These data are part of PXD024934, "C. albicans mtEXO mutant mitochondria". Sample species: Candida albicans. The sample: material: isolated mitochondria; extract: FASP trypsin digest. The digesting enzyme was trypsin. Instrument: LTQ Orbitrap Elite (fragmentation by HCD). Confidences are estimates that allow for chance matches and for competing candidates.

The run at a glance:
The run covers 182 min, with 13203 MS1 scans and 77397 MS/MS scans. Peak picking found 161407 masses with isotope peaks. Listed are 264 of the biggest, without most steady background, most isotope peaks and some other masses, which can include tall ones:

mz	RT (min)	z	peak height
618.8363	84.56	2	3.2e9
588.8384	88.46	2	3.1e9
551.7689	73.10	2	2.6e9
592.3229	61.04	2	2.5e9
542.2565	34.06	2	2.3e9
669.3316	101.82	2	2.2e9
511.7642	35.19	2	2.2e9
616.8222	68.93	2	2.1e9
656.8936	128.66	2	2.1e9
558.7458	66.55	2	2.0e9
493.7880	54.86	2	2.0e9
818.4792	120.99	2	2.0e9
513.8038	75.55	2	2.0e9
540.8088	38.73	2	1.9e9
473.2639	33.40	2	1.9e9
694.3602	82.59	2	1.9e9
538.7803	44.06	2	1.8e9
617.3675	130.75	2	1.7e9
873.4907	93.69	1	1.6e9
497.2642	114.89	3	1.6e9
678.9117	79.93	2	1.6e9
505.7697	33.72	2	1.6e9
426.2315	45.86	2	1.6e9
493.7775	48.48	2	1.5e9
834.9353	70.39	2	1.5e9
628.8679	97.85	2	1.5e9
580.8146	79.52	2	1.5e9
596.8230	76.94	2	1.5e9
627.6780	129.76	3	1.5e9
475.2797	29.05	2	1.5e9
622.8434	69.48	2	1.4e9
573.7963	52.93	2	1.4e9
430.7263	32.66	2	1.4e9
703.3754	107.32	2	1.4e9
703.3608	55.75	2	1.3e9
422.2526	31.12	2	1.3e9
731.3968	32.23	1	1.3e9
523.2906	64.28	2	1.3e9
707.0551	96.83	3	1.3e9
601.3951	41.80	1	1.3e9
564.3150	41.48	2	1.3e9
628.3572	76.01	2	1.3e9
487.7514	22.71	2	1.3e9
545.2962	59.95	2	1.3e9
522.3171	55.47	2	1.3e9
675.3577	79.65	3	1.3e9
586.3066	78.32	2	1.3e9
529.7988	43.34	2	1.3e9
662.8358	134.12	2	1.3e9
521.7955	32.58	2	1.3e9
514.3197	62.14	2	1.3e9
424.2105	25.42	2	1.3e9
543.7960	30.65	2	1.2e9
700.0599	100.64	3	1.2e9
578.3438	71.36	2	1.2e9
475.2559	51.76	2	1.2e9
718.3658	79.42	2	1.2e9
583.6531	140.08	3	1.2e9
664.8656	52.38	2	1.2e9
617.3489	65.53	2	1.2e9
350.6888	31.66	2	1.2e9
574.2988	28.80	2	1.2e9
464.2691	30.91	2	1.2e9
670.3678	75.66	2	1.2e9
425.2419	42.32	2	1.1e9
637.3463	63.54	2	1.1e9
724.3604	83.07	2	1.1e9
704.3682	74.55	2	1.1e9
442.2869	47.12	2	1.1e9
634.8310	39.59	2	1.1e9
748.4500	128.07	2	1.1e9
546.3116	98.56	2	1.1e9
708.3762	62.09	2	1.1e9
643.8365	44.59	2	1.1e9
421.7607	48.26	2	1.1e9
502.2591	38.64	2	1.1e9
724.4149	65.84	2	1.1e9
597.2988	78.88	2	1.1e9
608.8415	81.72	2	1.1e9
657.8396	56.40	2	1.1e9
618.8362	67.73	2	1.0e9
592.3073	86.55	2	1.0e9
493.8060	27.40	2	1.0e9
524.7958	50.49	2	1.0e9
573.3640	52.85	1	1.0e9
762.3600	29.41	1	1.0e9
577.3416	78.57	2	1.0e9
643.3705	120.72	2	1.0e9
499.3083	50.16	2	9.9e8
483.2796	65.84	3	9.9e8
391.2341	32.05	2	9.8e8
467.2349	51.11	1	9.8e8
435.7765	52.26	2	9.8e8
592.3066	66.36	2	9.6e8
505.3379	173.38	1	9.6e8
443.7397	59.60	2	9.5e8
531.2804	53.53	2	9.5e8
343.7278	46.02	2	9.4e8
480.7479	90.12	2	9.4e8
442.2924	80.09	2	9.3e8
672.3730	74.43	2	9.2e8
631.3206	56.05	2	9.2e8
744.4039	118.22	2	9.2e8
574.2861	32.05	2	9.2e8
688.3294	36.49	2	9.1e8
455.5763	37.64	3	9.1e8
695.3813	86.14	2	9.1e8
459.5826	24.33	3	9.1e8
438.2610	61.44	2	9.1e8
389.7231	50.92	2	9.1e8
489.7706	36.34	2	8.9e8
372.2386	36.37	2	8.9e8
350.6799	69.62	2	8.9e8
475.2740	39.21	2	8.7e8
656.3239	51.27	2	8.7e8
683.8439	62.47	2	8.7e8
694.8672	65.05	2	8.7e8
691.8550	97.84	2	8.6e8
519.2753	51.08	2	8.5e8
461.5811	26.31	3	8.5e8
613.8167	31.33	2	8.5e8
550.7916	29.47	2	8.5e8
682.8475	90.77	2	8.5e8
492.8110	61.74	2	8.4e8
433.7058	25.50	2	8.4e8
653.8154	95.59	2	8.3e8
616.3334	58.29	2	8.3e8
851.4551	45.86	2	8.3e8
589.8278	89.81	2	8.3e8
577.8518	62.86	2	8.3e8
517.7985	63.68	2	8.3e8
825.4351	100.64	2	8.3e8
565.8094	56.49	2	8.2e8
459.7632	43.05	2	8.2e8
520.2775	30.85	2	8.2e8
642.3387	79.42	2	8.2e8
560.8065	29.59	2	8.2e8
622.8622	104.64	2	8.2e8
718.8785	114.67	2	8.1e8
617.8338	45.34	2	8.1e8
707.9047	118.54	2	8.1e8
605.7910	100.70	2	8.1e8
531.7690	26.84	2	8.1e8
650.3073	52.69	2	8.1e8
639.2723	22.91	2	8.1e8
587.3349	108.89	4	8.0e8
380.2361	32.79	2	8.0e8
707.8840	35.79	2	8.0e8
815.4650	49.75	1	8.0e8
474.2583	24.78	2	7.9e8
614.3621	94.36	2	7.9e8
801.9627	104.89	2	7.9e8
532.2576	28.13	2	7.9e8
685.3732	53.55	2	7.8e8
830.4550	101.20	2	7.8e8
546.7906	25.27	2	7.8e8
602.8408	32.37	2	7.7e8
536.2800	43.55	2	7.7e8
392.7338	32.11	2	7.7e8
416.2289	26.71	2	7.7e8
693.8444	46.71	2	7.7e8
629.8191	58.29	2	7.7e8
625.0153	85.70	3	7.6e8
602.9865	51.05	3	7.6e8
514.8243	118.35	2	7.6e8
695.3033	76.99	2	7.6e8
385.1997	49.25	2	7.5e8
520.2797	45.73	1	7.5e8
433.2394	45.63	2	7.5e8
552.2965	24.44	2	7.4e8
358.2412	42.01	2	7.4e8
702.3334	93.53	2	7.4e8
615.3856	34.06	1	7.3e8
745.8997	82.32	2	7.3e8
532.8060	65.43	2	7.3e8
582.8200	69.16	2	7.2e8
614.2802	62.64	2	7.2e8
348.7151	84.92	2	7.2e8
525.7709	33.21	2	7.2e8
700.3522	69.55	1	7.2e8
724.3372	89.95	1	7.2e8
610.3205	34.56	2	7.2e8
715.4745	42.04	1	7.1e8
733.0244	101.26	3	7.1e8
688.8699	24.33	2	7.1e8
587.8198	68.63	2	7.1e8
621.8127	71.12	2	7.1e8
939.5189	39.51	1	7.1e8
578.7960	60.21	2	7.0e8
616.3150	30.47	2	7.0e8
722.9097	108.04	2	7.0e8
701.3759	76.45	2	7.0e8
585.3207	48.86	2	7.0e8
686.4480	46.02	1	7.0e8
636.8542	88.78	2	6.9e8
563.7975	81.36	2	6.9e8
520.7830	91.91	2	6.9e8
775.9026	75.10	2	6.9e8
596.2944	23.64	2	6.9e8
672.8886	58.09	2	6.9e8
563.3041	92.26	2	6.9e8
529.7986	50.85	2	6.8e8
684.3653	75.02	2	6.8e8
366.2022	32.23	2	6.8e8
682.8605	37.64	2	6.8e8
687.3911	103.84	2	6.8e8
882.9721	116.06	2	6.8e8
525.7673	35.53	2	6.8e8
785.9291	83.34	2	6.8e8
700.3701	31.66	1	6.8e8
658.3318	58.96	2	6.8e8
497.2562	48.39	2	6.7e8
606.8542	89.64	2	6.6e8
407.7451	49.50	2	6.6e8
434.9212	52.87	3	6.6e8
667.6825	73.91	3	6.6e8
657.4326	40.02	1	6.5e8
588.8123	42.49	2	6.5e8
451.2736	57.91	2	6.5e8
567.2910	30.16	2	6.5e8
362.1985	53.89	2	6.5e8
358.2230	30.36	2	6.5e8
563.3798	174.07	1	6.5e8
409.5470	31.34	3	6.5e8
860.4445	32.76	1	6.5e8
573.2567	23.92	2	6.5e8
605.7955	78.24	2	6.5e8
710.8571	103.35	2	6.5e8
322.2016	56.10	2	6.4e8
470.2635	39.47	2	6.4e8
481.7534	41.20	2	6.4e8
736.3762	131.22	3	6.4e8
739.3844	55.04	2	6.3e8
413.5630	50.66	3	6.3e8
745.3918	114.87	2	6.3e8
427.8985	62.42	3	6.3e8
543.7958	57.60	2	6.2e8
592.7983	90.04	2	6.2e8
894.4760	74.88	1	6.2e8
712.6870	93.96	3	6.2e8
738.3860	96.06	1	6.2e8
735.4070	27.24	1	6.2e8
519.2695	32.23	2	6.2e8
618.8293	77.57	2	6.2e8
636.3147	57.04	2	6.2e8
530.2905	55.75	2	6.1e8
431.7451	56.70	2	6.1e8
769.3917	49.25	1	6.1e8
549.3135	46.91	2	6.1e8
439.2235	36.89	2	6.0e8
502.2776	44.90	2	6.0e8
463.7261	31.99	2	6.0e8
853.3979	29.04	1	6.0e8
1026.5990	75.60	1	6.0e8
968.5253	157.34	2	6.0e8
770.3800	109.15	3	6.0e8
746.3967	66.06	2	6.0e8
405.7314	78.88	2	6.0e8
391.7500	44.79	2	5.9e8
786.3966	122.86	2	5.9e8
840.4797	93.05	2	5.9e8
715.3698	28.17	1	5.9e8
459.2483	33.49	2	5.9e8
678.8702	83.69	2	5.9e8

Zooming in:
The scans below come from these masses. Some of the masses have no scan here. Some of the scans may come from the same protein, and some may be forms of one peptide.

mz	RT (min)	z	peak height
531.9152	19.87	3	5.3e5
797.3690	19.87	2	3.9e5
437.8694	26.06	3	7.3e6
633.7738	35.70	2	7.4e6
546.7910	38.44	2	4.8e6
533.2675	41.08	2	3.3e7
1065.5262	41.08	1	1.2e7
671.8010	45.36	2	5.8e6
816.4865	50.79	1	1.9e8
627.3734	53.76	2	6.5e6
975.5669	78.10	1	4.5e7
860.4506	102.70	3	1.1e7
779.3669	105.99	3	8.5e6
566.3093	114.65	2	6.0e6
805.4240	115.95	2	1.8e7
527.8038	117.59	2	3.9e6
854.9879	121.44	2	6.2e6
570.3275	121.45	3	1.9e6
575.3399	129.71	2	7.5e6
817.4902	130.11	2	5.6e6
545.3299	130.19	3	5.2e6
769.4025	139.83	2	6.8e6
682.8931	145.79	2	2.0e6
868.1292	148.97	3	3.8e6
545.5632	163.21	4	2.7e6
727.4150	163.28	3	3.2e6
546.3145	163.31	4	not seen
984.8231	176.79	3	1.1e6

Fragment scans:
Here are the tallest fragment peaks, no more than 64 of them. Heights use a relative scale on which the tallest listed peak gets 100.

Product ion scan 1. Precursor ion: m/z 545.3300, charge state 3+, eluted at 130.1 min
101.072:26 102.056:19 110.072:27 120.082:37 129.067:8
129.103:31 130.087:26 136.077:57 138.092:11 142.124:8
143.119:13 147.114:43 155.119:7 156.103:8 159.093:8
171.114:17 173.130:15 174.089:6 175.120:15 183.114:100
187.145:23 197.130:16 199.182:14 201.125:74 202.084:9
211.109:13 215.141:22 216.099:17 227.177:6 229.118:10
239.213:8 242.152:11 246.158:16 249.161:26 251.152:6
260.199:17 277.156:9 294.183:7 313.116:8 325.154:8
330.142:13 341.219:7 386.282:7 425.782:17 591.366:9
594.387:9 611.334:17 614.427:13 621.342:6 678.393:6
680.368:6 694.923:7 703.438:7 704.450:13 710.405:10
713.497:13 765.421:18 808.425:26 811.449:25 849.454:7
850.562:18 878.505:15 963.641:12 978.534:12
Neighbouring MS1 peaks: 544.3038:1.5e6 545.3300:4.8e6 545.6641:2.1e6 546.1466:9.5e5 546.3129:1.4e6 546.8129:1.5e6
Explained peaks: y1 = 147.114, y2 = 260.199, y3++ = 187.145, y5 = 614.427, y6 = 713.497, y7 = 850.562, y7++ = 425.782, y8 = 963.641, y12++ = 703.438, b2 = 229.118, y1-H2O = 129.103, y1-NH3 = 130.087, y10-NH3++ = 594.387, y12-NH3++ = 694.923, b2-H2O = 211.109, b3-H2O = 325.154, a1 = 102.056, a2 = 201.125, internal NSQ = 330.142, internal VLQ = 341.219, Imm-Q = 101.072, Imm-H = 110.072
Plausible peptides:
* EVNSQIIHVLQLIK (0.99)
From: mRNA-binding protein (CAALFM_C701030CA, A0A1D8PQQ7)

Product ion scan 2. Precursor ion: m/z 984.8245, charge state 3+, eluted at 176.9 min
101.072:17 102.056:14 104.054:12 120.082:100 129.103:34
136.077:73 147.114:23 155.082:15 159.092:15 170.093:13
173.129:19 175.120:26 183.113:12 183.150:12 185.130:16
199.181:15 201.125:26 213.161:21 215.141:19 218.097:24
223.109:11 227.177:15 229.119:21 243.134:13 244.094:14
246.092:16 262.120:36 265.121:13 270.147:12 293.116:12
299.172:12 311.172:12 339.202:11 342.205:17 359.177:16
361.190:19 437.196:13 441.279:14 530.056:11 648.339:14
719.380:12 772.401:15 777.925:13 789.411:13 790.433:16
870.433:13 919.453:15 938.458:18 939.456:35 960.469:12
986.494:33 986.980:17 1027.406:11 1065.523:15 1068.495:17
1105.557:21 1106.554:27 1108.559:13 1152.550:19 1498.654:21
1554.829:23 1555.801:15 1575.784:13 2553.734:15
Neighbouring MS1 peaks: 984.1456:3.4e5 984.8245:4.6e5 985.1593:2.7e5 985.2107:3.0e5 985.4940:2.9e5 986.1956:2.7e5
Explained peaks: -
Plausible peptides: no peptide assigned

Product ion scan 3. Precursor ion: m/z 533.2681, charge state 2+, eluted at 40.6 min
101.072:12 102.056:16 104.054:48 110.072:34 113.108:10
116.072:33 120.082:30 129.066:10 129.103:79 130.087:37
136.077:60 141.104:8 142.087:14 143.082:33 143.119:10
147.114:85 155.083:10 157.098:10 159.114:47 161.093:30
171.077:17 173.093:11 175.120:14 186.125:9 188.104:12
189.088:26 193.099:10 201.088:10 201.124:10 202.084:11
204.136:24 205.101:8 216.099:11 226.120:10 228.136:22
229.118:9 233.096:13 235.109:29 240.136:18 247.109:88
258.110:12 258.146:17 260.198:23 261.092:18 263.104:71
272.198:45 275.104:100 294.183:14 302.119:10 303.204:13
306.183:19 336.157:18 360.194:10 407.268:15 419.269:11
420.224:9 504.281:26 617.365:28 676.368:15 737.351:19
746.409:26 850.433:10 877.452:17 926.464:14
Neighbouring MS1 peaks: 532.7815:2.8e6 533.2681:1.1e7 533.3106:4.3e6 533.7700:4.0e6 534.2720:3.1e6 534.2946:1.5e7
Explained peaks: y1 = 147.114, y2 = 204.136, y3 = 303.204, y5 = 504.281, y6 = 617.365, y7 = 746.409, y8 = 877.452, b2 = 189.088, y1-H2O = 129.103, y1-NH3 = 130.087, y2-H2O = 186.125, b2-H2O = 171.077, b3-H2O = 302.119, a2 = 161.093, Imm-E = 102.056, Imm-M = 104.054
Plausible peptides:
* STMEISNVGK (0.99)
From: N-acetyltransferase (CAALFM_C206040CA, A0A1D8PHJ5)

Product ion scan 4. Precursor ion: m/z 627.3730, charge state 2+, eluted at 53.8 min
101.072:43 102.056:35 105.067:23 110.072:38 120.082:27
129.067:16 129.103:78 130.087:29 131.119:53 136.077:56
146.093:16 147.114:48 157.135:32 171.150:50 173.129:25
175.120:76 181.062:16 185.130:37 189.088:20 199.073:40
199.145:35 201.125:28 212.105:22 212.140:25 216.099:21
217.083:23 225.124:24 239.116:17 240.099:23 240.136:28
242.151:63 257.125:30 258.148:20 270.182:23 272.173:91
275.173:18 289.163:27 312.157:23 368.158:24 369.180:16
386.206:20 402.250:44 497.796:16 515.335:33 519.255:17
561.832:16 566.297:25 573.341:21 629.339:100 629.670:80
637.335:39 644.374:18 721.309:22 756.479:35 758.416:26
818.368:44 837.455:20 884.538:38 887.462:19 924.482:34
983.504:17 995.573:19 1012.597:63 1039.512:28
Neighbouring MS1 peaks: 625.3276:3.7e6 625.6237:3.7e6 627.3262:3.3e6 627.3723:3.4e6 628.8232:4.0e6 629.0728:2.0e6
Explained peaks: y1 = 175.120, y2 = 289.163, y3 = 402.250, y4 = 515.335, y6 = 756.479, y7 = 884.538, y8 = 1012.597, b2 = 242.151, y8-NH3 = 995.573, b2-NH3 = 225.124, Imm-Q = 101.072
Plausible peptides:
* LQQQQLIINR (0.99)
From: Acyl-CoA desaturase (OLE2, A0A1D8PHT9)
Further peaks fit a co-eluting peptide: ESLSSIAYQQK, 2+, precursor 627.33. Ions: y1 = 147.114, b2 = 217.083, y2 = 275.173, y4 = 566.297, y5 = 637.335, y7 = 837.455, y8 = 924.482

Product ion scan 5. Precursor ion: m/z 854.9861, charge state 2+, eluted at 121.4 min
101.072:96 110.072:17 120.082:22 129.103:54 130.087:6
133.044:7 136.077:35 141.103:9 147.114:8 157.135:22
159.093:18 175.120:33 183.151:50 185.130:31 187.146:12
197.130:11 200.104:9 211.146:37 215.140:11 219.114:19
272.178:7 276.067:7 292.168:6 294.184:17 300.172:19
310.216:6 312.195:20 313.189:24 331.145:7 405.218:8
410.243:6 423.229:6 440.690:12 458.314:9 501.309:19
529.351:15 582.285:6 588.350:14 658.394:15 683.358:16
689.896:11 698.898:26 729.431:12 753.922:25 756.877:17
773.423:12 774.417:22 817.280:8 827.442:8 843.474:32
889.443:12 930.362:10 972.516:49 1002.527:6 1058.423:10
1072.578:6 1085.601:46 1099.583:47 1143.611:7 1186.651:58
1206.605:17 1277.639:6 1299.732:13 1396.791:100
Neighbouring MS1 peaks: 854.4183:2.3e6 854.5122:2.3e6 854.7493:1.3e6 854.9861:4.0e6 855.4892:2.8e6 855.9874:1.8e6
Explained peaks: y1 = 175.120, y4 = 458.314, y5 = 529.351, y6 = 658.394, y7 = 729.431, y8 = 843.474, y9 = 972.516, y10 = 1085.601, y11 = 1186.651, y12 = 1299.732, y13 = 1396.791, y13++ = 698.898, b2 = 185.130, b3 = 313.189, b4 = 410.243, y13-H2O++ = 689.896, y14-H2O++ = 753.922, a2 = 157.135, internal PL-CO = 183.151, internal LT-CO = 187.146, internal LT-H2O = 197.130, internal AQ = 200.104, internal PL = 211.146, internal LT = 215.140, internal PLT-H2O = 294.184, internal PLT = 312.195, Imm-Q = 101.072
Plausible peptides:
* LAQPLTLENAEAALVR (0.99)
From: mRNA-binding protein (CAALFM_C701030CA, A0A1D8PQQ7)

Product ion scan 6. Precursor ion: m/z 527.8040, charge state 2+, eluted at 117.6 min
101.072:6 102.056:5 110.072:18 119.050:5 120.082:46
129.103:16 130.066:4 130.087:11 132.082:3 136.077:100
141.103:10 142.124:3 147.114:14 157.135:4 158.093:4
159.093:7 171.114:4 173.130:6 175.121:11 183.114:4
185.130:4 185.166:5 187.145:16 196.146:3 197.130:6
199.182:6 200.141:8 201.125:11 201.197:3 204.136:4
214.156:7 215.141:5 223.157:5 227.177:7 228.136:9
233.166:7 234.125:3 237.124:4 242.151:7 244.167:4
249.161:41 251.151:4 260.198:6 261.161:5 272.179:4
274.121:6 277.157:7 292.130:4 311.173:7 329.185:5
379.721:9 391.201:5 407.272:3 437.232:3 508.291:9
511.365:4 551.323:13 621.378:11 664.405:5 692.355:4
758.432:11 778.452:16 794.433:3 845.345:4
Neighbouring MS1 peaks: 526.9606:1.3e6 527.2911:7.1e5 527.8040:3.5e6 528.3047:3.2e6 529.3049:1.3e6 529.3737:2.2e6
Explained peaks: y1 = 147.114, y2 = 260.198, y3 = 407.272, y5 = 551.323, y6 = 664.405, y7 = 778.452, b2 = 277.157, b3 = 391.201, y1-H2O = 129.103, y1-NH3 = 130.087, a2 = 249.161, internal IG = 171.114, internal IN-CO = 200.141, internal IN = 228.136, internal FL-CO = 233.166, internal FL = 261.161, internal GSF-H2O = 274.121, internal GSF = 292.130, Imm-F = 120.082, Imm-Y = 136.077
Plausible peptides:
* YINIGSFLK (0.99)
From: N-acetyltransferase (CAALFM_C206040CA, A0A1D8PHJ5)

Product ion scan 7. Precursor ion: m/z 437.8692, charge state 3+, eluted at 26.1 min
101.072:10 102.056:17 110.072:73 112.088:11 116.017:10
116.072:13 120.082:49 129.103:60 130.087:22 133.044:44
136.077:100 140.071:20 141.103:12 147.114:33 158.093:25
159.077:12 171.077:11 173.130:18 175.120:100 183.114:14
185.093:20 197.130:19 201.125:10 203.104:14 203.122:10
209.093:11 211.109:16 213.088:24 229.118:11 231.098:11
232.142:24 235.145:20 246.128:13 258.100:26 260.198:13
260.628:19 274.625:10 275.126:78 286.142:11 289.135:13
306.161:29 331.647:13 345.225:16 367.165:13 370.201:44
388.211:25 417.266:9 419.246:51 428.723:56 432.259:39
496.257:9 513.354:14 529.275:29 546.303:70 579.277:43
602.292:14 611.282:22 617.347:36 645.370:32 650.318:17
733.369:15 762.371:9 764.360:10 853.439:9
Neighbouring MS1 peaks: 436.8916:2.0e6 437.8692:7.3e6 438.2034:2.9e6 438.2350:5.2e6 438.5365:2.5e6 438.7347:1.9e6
Explained peaks: y1 = 175.120, y2 = 306.161, y3 = 419.246, y4 = 579.277, y5 = 650.318, y6 = 764.360, b2 = 275.126, b3 = 388.211, b4++ = 274.625, b5++ = 331.647, b6++ = 367.165, y1-NH3 = 158.093, y2-NH3 = 289.135, b3-H2O = 370.201, Imm-H = 110.072, Imm-R-NH3 = 112.088, Imm-C(cam) = 133.044
Plausible peptides:
* HHIC[Carbamidomethyl]NAC[Carbamidomethyl]LMR (0.99)
From: Deoxyhypusine synthase (CAALFM_C302180CA, A0A1D8PJD2)
Further peaks fit a co-eluting peptide: ETVNSLGR, 2+, precursor 438.23. Ions: b2 = 231.098, y2 = 232.142, y3 = 345.225, y4 = 432.259, y5 = 546.303, y6 = 645.370

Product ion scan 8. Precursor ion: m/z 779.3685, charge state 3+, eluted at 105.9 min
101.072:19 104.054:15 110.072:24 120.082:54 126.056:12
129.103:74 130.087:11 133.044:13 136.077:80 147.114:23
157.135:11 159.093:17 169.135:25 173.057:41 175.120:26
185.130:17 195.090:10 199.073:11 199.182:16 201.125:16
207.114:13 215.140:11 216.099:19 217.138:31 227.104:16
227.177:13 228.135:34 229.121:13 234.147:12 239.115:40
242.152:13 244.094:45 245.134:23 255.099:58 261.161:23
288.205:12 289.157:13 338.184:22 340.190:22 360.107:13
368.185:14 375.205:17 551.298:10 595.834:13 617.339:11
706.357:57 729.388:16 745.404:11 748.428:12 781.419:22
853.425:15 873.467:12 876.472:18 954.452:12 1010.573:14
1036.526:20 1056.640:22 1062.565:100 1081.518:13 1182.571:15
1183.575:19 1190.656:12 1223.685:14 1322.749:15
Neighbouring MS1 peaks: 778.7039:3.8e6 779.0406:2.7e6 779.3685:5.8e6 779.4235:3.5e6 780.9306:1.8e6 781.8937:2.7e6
Explained peaks: y1 = 175.120, y3 = 375.205, y6 = 729.388, y7 = 876.472, b2 = 173.057, b3 = 244.094, a3 = 216.099, Imm-Q = 101.072, Imm-M = 104.054, Imm-F = 120.082
Plausible peptides:
* DGALDEDLLMQQ[Deamidated]EFPKEEAR selected as M+1 (0.20)
* DGALDEDLLMQ[Deamidated]QEFPKEEAR selected as M+1 (0.15)
* anything else (0.65)
From: mRNA-binding protein (CAALFM_C701030CA, A0A1D8PQQ7), if the peptide is right

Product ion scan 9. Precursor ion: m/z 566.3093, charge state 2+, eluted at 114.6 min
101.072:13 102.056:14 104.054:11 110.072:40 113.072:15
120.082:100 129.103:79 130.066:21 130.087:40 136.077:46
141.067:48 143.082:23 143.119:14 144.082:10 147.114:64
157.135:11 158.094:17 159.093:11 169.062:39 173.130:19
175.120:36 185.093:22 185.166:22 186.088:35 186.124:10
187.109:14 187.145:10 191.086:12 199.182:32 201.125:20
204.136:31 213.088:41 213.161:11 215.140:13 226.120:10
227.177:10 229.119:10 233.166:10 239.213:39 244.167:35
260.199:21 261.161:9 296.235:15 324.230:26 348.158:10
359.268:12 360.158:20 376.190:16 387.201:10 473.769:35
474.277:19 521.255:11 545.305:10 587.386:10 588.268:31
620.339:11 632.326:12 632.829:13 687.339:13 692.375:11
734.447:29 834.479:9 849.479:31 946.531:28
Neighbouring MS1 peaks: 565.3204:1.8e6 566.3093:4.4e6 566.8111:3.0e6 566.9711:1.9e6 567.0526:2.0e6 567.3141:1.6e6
Explained peaks: y1 = 147.114, y2 = 260.199, y3 = 359.268, y5 = 587.386, y6 = 734.447, y7 = 849.479, y8 = 946.531, y8++ = 473.769, b2 = 186.088, y1-H2O = 129.103, y1-NH3 = 130.087, b2-NH3 = 169.062, a2 = 158.094, internal PDF = 360.158, internal DFL = 376.190, internal PDFLD = 588.268, internal PDFLDV = 687.339, Imm-F = 120.082
Plausible peptides:
* ANPDFLDVLK (0.99)
From: mRNA-binding protein (CAALFM_C701030CA, A0A1D8PQQ7)

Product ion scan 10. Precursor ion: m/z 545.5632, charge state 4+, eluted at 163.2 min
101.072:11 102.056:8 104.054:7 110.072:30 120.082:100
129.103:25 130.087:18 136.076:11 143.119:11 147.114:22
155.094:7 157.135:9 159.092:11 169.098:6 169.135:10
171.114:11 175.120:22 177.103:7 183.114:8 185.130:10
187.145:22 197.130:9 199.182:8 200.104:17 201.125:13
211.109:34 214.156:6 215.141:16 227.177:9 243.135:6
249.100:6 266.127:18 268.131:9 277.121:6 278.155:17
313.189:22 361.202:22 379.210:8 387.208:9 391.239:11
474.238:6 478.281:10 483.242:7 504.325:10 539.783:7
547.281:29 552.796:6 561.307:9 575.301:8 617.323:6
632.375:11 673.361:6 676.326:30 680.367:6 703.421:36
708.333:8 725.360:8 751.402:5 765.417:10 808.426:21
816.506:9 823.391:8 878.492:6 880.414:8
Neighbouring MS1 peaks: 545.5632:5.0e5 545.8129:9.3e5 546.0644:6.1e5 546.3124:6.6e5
Explained peaks: y1 = 147.114, y2 = 278.155, y3 = 391.239, y4 = 504.325, y6 = 703.421, y7 = 816.506, b2 = 266.127, b3 = 379.210, b4 = 478.281, b6 = 708.333, b8++ = 483.242, b9++ = 539.783, b10++ = 575.301, y1-H2O = 129.103, y1-NH3 = 130.087, b2-NH3 = 249.100, b3-H2O = 361.202, b8-H2O++ = 474.238, b12-H2O++ = 673.361, b14-H2O++ = 765.417, internal IAQ = 313.189, Imm-Q = 101.072, Imm-E = 102.056, Imm-M = 104.054, Imm-H = 110.072
Plausible peptides:
* HQLVDDKEIALTIAQLLMK (0.99)
From: Translation initiation factor eIF2B subunit beta (GCD7, A0A1D8PH13)

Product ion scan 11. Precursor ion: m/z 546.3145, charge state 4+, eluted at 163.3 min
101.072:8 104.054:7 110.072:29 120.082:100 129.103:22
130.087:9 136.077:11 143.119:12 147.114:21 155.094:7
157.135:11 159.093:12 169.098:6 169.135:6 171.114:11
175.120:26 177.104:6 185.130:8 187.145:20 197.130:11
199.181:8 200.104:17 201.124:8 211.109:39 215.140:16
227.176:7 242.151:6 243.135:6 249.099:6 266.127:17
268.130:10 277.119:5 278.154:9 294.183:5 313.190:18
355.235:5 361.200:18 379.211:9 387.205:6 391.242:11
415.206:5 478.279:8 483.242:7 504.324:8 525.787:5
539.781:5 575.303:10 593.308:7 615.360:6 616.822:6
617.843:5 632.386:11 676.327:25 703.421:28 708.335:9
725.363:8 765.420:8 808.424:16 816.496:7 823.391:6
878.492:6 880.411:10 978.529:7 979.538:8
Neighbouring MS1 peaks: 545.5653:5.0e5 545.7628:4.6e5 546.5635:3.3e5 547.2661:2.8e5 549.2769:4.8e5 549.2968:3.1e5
Explained peaks: y1 = 147.114, y2 = 278.154, y3 = 391.242, y4 = 504.324, y5 = 632.386, y6 = 703.421, b2 = 266.127, b3 = 379.211, b4 = 478.279, b5 = 593.308, b6 = 708.335, b8++ = 483.242, b9++ = 539.781, b10++ = 575.303, y1-H2O = 129.103, y1-NH3 = 130.087, y5-NH3 = 615.360, b2-NH3 = 249.099, b3-H2O = 361.200, b14-H2O++ = 765.420, internal IAQ = 313.190, internal QLL = 355.235, Imm-Q = 101.072, Imm-M = 104.054, Imm-H = 110.072
Plausible peptides:
* HQLVDDKEIALTIAQLLMK selected as M+3 (0.99)
From: Translation initiation factor eIF2B subunit beta (GCD7, A0A1D8PH13)

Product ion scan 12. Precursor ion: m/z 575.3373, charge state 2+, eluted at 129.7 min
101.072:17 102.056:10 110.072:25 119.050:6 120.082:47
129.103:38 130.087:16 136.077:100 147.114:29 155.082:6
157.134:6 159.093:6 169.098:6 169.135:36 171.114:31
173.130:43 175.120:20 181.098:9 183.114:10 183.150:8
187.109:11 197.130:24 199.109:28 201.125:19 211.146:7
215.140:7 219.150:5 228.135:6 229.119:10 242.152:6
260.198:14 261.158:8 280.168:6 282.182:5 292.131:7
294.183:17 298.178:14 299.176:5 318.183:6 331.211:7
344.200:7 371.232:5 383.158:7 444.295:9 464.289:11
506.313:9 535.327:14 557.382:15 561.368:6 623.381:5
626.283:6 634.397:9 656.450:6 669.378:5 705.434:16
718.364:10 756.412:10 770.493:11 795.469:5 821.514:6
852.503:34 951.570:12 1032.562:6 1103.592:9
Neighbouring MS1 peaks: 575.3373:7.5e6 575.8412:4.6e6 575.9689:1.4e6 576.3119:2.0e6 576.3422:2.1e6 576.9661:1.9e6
Explained peaks: y1 = 147.114, y2 = 294.183, y4 = 464.289, y5 = 535.327, y6 = 634.397, y7 = 705.434, y8 = 852.503, y9 = 951.570, b2 = 199.109, b3 = 298.178, y1-H2O = 129.103, y1-NH3 = 130.087, b2-H2O = 181.098, b3-H2O = 280.168, a2 = 171.114, internal VAG = 228.135, internal AVA = 242.152, internal VFA = 318.183, internal PVF = 344.200, Imm-F = 120.082
Plausible peptides:
* TPVFAVAGLFK (0.99)
From: Translation initiation factor eIF2B subunit beta (GCD7, A0A1D8PH13)

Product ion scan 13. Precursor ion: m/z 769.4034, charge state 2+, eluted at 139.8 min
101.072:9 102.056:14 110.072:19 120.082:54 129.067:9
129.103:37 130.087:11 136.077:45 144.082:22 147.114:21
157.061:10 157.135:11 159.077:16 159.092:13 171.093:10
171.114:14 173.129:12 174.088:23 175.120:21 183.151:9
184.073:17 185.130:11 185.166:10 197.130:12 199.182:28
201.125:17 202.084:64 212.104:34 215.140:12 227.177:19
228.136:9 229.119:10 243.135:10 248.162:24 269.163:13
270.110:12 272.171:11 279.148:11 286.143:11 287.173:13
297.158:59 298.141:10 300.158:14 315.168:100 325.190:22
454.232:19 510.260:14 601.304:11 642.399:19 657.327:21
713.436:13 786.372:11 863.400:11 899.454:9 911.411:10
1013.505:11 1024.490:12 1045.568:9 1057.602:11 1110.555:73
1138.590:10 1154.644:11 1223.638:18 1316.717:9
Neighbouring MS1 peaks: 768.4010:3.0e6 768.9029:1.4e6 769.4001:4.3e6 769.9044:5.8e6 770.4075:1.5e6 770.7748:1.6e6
Explained peaks: y1 = 147.114, y2 = 248.162, y4 = 510.260, y5 = 657.327, y6 = 786.372, y7 = 899.454, y8 = 1013.505, y9 = 1110.555, y10 = 1223.638, b2 = 202.084, b3 = 315.168, y1-H2O = 129.103, y1-NH3 = 130.087, b2-H2O = 184.073, b3-H2O = 297.158, b3-NH3 = 298.141, a2 = 174.088, a3 = 287.173, internal SI-CO = 173.129, internal IL-CO = 199.182, internal SI = 201.125, internal PN = 212.104, internal IE-CO = 215.140, internal IL = 227.177, internal NI = 228.136, internal IE = 243.135, internal LPN = 325.190, internal PNIE = 454.232, internal PNIEF = 601.304, Imm-E = 102.056, Imm-F = 120.082
Plausible peptides:
* NSILPNIEFFDTK (0.99)
From: mRNA-binding protein (CAALFM_C701030CA, A0A1D8PQQ7)

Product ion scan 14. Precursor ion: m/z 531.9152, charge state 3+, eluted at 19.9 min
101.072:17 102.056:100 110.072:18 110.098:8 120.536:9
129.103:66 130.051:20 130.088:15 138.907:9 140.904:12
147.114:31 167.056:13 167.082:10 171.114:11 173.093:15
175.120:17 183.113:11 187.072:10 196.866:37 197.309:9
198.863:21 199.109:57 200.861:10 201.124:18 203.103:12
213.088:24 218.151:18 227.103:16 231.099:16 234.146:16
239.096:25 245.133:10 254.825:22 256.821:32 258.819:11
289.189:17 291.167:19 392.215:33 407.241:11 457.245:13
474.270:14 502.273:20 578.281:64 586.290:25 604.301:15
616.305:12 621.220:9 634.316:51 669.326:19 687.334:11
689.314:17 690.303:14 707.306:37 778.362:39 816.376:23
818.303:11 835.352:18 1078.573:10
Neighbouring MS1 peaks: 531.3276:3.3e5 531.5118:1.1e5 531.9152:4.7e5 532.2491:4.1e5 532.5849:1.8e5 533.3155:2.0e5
Explained peaks: y1 = 147.114, y2 = 234.146, y3 = 291.167, y4 = 392.215, y6 = 578.281, y8 = 778.362, b4 = 457.245, b5 = 586.290, b6 = 687.334, b7 = 816.376, y1-H2O = 129.103, y1-NH3 = 130.088, y7-H2O = 689.314, y7-NH3 = 690.303, b6-H2O = 669.326, Imm-Q = 101.072, Imm-E = 102.056
Plausible peptides:
* KQEAETEAEGETGSK (0.99)
From: mRNA-binding protein (CAALFM_C701030CA, A0A1D8PQQ7)

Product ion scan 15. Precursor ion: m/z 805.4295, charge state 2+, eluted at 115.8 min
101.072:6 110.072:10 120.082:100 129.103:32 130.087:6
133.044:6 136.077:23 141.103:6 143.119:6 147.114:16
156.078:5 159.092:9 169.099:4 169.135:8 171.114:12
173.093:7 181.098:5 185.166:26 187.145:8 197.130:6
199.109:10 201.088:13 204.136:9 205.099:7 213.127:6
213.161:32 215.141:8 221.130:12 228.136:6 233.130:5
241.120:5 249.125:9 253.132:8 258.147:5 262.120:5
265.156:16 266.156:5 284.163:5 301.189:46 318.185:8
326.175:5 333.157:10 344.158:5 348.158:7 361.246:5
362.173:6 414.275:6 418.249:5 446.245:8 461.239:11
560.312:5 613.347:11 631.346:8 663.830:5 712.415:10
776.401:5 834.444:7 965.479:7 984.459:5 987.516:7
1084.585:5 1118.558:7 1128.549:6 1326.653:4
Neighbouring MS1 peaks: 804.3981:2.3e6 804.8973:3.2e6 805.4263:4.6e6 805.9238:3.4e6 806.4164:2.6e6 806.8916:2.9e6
Explained peaks: y1 = 147.114, y2 = 204.136, y3 = 301.189, y4 = 414.275, y8 = 834.444, y9 = 965.479, y10 = 1128.549, y12 = 1326.653, y12++ = 663.830, b2 = 213.161, b7 = 776.401, y1-H2O = 129.103, y1-NH3 = 130.087, y3-NH3 = 284.163, a2 = 185.166, internal AP-CO = 141.103, internal AP = 169.099, internal PT-CO = 171.114, internal PT-H2O = 181.098, internal TL-CO = 187.145, internal TL-H2O = 197.130, internal PT = 199.109, internal TL = 215.141, internal FT-CO = 221.130, internal FT = 249.125, internal PTY = 362.173, Imm-F = 120.082, Imm-Y = 136.077
Plausible peptides:
* VLAPTYMGDFTLPGK (0.90)
From: Deoxyhypusine synthase (CAALFM_C302180CA, A0A1D8PJD2)

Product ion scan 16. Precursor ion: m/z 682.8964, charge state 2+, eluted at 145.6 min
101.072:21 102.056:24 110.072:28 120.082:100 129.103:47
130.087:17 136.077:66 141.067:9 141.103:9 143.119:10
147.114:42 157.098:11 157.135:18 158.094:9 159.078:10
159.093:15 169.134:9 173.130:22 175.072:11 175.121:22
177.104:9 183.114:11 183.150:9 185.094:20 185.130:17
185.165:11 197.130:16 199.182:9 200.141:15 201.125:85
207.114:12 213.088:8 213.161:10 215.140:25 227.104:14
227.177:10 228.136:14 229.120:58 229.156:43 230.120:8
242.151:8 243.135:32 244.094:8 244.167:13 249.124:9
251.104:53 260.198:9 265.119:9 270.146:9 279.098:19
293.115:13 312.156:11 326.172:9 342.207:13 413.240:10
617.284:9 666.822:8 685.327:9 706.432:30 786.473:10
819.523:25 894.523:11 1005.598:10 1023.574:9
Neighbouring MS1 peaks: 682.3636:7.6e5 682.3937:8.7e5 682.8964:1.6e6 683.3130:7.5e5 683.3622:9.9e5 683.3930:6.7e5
Explained peaks: y1 = 147.114, y2 = 260.198, y8 = 894.523, y9 = 1023.574, b2 = 229.120, b3 = 342.207, y1-H2O = 129.103, y1-NH3 = 130.087, a2 = 201.125, Imm-E = 102.056, Imm-F = 120.082
Plausible peptides:
* DILEFTTATILK (0.90)
From: mRNA-binding protein (CAALFM_C701030CA, A0A1D8PQQ7)

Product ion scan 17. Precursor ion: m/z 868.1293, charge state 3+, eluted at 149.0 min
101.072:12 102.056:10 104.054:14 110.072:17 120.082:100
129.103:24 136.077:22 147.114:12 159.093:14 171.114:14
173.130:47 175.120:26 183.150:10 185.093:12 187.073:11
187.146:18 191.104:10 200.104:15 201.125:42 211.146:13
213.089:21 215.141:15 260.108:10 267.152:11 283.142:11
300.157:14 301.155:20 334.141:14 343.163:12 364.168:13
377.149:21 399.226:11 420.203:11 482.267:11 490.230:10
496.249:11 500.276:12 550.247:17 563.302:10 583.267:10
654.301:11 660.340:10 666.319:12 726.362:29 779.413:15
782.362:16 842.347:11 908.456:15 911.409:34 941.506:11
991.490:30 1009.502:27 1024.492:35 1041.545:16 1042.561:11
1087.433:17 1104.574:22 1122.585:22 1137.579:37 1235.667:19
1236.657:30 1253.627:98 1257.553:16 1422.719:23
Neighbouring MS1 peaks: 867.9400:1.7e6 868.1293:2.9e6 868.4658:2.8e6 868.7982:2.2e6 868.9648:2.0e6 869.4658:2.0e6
Explained peaks: y1 = 175.120, y5 = 563.302, y6 = 726.362, y9 = 1041.545, y11 = 1253.627, b2 = 215.141, b6 = 666.319, b7 = 779.413, b8 = 908.456, b9 = 1009.502, b10 = 1122.585, b11 = 1235.667, b9-H2O = 991.490, b9-H2O++ = 496.249, b10-H2O = 1104.574, a2 = 187.146, Imm-E = 102.056, Imm-M = 104.054, Imm-H = 110.072, Imm-Y = 136.077
Plausible peptides:
* TLAEHNIETILIPDTTIYAVMSR selected as M+1 (0.99)
From: Translation initiation factor eIF2B subunit beta (GCD7, A0A1D8PH13)

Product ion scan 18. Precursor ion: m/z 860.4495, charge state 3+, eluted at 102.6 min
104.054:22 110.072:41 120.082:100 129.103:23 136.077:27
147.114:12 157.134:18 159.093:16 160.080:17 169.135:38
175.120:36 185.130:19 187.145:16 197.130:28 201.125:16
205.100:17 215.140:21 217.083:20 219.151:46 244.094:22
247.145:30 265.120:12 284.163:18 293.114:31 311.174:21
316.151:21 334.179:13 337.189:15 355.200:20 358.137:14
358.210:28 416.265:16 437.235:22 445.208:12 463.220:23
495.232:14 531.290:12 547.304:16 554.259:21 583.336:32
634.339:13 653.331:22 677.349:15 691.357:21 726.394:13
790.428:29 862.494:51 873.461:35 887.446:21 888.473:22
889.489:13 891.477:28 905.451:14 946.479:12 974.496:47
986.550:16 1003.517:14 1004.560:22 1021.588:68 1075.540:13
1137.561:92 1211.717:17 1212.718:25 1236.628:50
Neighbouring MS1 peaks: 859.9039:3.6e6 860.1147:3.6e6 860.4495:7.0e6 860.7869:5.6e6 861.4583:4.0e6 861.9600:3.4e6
Explained peaks: -
Plausible peptides: none found

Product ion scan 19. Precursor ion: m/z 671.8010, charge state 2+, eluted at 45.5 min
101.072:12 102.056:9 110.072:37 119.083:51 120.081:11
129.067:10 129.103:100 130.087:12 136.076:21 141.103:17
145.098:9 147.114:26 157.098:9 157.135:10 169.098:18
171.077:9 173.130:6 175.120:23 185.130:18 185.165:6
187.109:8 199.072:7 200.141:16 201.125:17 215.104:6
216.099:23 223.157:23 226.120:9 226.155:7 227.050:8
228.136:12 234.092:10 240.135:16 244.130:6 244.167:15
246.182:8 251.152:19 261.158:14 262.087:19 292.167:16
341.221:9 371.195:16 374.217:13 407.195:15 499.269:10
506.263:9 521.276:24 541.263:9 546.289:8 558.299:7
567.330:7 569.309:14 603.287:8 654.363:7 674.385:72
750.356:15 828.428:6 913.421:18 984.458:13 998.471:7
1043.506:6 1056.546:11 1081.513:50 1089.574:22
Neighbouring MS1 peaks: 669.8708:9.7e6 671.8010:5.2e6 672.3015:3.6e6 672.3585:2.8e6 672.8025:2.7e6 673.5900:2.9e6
Explained peaks: y1 = 147.114, y2 = 261.158, y4 = 521.276, y8 = 998.471, b2 = 216.099, y1-H2O = 129.103, y1-NH3 = 130.087, y2-NH3 = 244.130, y3-NH3 = 407.195, b2-NH3 = 199.072, Imm-E = 102.056, Imm-F = 120.081, Imm-Y = 136.076
Plausible peptides:
* TNETDNFPYNK (0.99)
From: mRNA-binding protein (CAALFM_C701030CA, A0A1D8PQQ7)

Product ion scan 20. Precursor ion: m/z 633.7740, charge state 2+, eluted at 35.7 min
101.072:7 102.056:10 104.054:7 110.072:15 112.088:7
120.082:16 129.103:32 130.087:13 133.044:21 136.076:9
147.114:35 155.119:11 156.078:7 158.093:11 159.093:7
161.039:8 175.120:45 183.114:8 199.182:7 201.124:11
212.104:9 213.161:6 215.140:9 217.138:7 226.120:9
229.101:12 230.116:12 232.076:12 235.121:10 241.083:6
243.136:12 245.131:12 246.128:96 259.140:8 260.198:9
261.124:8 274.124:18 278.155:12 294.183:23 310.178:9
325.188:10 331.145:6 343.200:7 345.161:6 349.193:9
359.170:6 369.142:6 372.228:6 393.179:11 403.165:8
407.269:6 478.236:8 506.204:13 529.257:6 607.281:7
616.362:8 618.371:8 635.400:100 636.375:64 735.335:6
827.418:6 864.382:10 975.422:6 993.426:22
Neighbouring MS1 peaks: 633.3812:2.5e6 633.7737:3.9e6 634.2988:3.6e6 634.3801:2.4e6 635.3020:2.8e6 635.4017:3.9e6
Explained peaks: y1 = 147.114, y2 = 278.155, y3 = 349.193, y4 = 478.236, y5 = 607.281, y6 = 735.335, y7 = 864.382, y8 = 993.426, b2 = 274.124, b3 = 403.165, y1-H2O = 129.103, y1-NH3 = 130.087, y6-H2O++ = 359.170, y8-H2O = 975.422, a1 = 133.044, a2 = 246.128, Imm-Q = 101.072, Imm-E = 102.056, Imm-M = 104.054
Plausible peptides:
* C[Carbamidomethyl]LEEQEEAMK (0.99)
From: Deoxyhypusine synthase (CAALFM_C302180CA, A0A1D8PJD2)

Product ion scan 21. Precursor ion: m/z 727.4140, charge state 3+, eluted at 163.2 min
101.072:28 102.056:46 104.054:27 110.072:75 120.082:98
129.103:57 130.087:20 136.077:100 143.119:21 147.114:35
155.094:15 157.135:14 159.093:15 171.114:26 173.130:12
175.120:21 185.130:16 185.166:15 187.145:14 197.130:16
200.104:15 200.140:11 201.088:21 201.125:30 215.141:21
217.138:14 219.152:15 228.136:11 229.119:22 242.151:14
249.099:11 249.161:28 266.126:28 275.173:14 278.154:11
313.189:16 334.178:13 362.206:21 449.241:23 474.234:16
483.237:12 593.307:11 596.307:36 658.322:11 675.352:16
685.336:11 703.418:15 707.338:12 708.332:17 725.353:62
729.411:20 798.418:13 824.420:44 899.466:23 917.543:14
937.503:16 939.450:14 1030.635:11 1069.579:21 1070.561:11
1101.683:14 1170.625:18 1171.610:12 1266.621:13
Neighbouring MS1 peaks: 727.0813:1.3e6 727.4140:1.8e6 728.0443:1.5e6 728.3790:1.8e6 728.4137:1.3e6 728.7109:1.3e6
Explained peaks: y1 = 147.114, y2 = 278.154, y6 = 703.418, y8 = 917.543, y9 = 1030.635, y10 = 1101.683, b2 = 266.126, b5 = 593.307, b6 = 708.332, b8++ = 483.237, y1-H2O = 129.103, y1-NH3 = 130.087, b2-NH3 = 249.099, b8-H2O++ = 474.234, internal IAQ = 313.189, Imm-Q = 101.072, Imm-E = 102.056, Imm-M = 104.054, Imm-H = 110.072
Plausible peptides:
* HQLVDDKEIALTIAQLLMK selected as M+1 (0.99)
From: Translation initiation factor eIF2B subunit beta (GCD7, A0A1D8PH13)

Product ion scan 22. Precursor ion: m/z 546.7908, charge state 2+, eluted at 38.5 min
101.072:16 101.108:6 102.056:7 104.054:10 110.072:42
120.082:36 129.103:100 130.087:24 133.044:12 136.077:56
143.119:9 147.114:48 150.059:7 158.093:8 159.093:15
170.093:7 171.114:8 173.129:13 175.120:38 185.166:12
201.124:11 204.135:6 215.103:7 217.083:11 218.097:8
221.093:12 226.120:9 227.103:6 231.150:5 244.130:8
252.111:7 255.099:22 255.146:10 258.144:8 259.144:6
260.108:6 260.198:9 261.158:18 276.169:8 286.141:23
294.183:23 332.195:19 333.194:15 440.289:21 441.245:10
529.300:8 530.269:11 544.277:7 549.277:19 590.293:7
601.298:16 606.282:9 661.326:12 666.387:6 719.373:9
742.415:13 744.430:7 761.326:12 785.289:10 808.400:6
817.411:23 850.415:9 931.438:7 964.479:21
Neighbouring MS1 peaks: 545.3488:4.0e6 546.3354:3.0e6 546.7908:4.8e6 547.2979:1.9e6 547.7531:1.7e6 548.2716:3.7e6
Explained peaks: y1 = 175.120, y7 = 817.411, y8 = 964.479, b2 = 276.169, b3 = 333.194, y1-NH3 = 158.093, b2-NH3 = 259.144, b5-NH3 = 544.277, a1 = 101.108, Imm-E = 102.056, Imm-F = 120.082
Plausible peptides:
* KFGVEEVER (0.99)
From: mRNA-binding protein (CAALFM_C701030CA, A0A1D8PQQ7)

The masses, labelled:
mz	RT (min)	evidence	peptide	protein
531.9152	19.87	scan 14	KQEAETEAEGETGSK	mRNA-binding protein (A0A1D8PQQ7)
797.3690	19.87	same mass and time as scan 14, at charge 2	KQEAETEAEGETGSK	mRNA-binding protein (A0A1D8PQQ7)
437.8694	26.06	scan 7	HHIC[Carbamidomethyl]NAC[Carbamidomethyl]LMR	Deoxyhypusine synthase (A0A1D8PJD2)
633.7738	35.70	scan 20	C[Carbamidomethyl]LEEQEEAMK	Deoxyhypusine synthase (A0A1D8PJD2)
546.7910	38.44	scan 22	KFGVEEVER	mRNA-binding protein (A0A1D8PQQ7)
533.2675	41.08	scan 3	STMEISNVGK	N-acetyltransferase (A0A1D8PHJ5)
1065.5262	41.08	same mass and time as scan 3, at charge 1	STMEISNVGK	N-acetyltransferase (A0A1D8PHJ5)
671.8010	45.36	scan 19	TNETDNFPYNK	mRNA-binding protein (A0A1D8PQQ7)
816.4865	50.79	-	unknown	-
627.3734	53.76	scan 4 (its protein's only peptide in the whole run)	LQQQQLIINR	OLE2 (rests on one peptide)
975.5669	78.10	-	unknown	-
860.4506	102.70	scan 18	unknown	-
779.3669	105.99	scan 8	DGALDEDLLMQQ[Deamidated]EFPKEEAR selected as M+1 (only a guess)	mRNA-binding protein (A0A1D8PQQ7), if the peptide is right
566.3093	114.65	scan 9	ANPDFLDVLK	mRNA-binding protein (A0A1D8PQQ7)
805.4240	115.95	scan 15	VLAPTYMGDFTLPGK	Deoxyhypusine synthase (A0A1D8PJD2)
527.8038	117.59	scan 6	YINIGSFLK	N-acetyltransferase (A0A1D8PHJ5)
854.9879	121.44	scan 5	LAQPLTLENAEAALVR	mRNA-binding protein (A0A1D8PQQ7)
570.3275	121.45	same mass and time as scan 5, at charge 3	LAQPLTLENAEAALVR	mRNA-binding protein (A0A1D8PQQ7)
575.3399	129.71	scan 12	TPVFAVAGLFK	GCD7
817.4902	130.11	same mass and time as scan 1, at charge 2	EVNSQIIHVLQLIK	mRNA-binding protein (A0A1D8PQQ7)
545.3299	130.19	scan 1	EVNSQIIHVLQLIK	mRNA-binding protein (A0A1D8PQQ7)
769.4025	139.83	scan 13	NSILPNIEFFDTK	mRNA-binding protein (A0A1D8PQQ7)
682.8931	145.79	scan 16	DILEFTTATILK	mRNA-binding protein (A0A1D8PQQ7)
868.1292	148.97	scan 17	TLAEHNIETILIPDTTIYAVMSR selected as M+1	GCD7
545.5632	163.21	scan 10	HQLVDDKEIALTIAQLLMK	GCD7
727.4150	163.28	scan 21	HQLVDDKEIALTIAQLLMK selected as M+1	GCD7
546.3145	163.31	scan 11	HQLVDDKEIALTIAQLLMK selected as M+3	GCD7
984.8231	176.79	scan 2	unknown	-

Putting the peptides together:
- Scans 1, 5, 9, 13, 14, 16, 19 and 22: 8 peptides of mRNA-binding protein (CAALFM_C701030CA, A0A1D8PQQ7). These scans cover residues 114-129, 225-238, 421-432, 437-446, 453-463, 519-531, 992-1000 and 1023-1037 of its 1217 residues. Scan 8 may belong here too.
- Scans 3 and 6: 2 peptides of N-acetyltransferase (CAALFM_C206040CA, A0A1D8PHJ5). These scans cover residues 336-344 and 353-362 of its 423 residues.
- Scans 7, 15 and 20: 3 peptides of Deoxyhypusine synthase (CAALFM_C302180CA, A0A1D8PJD2). These scans cover residues 144-158, 192-201 and 305-314 of its 379 residues.
- Scans 10, 11, 12, 17 and 21: 3 peptides of Translation initiation factor eIF2B subunit beta (GCD7, A0A1D8PH13). These scans cover residues 23-41, 218-240 and 275-285 of its 365 residues.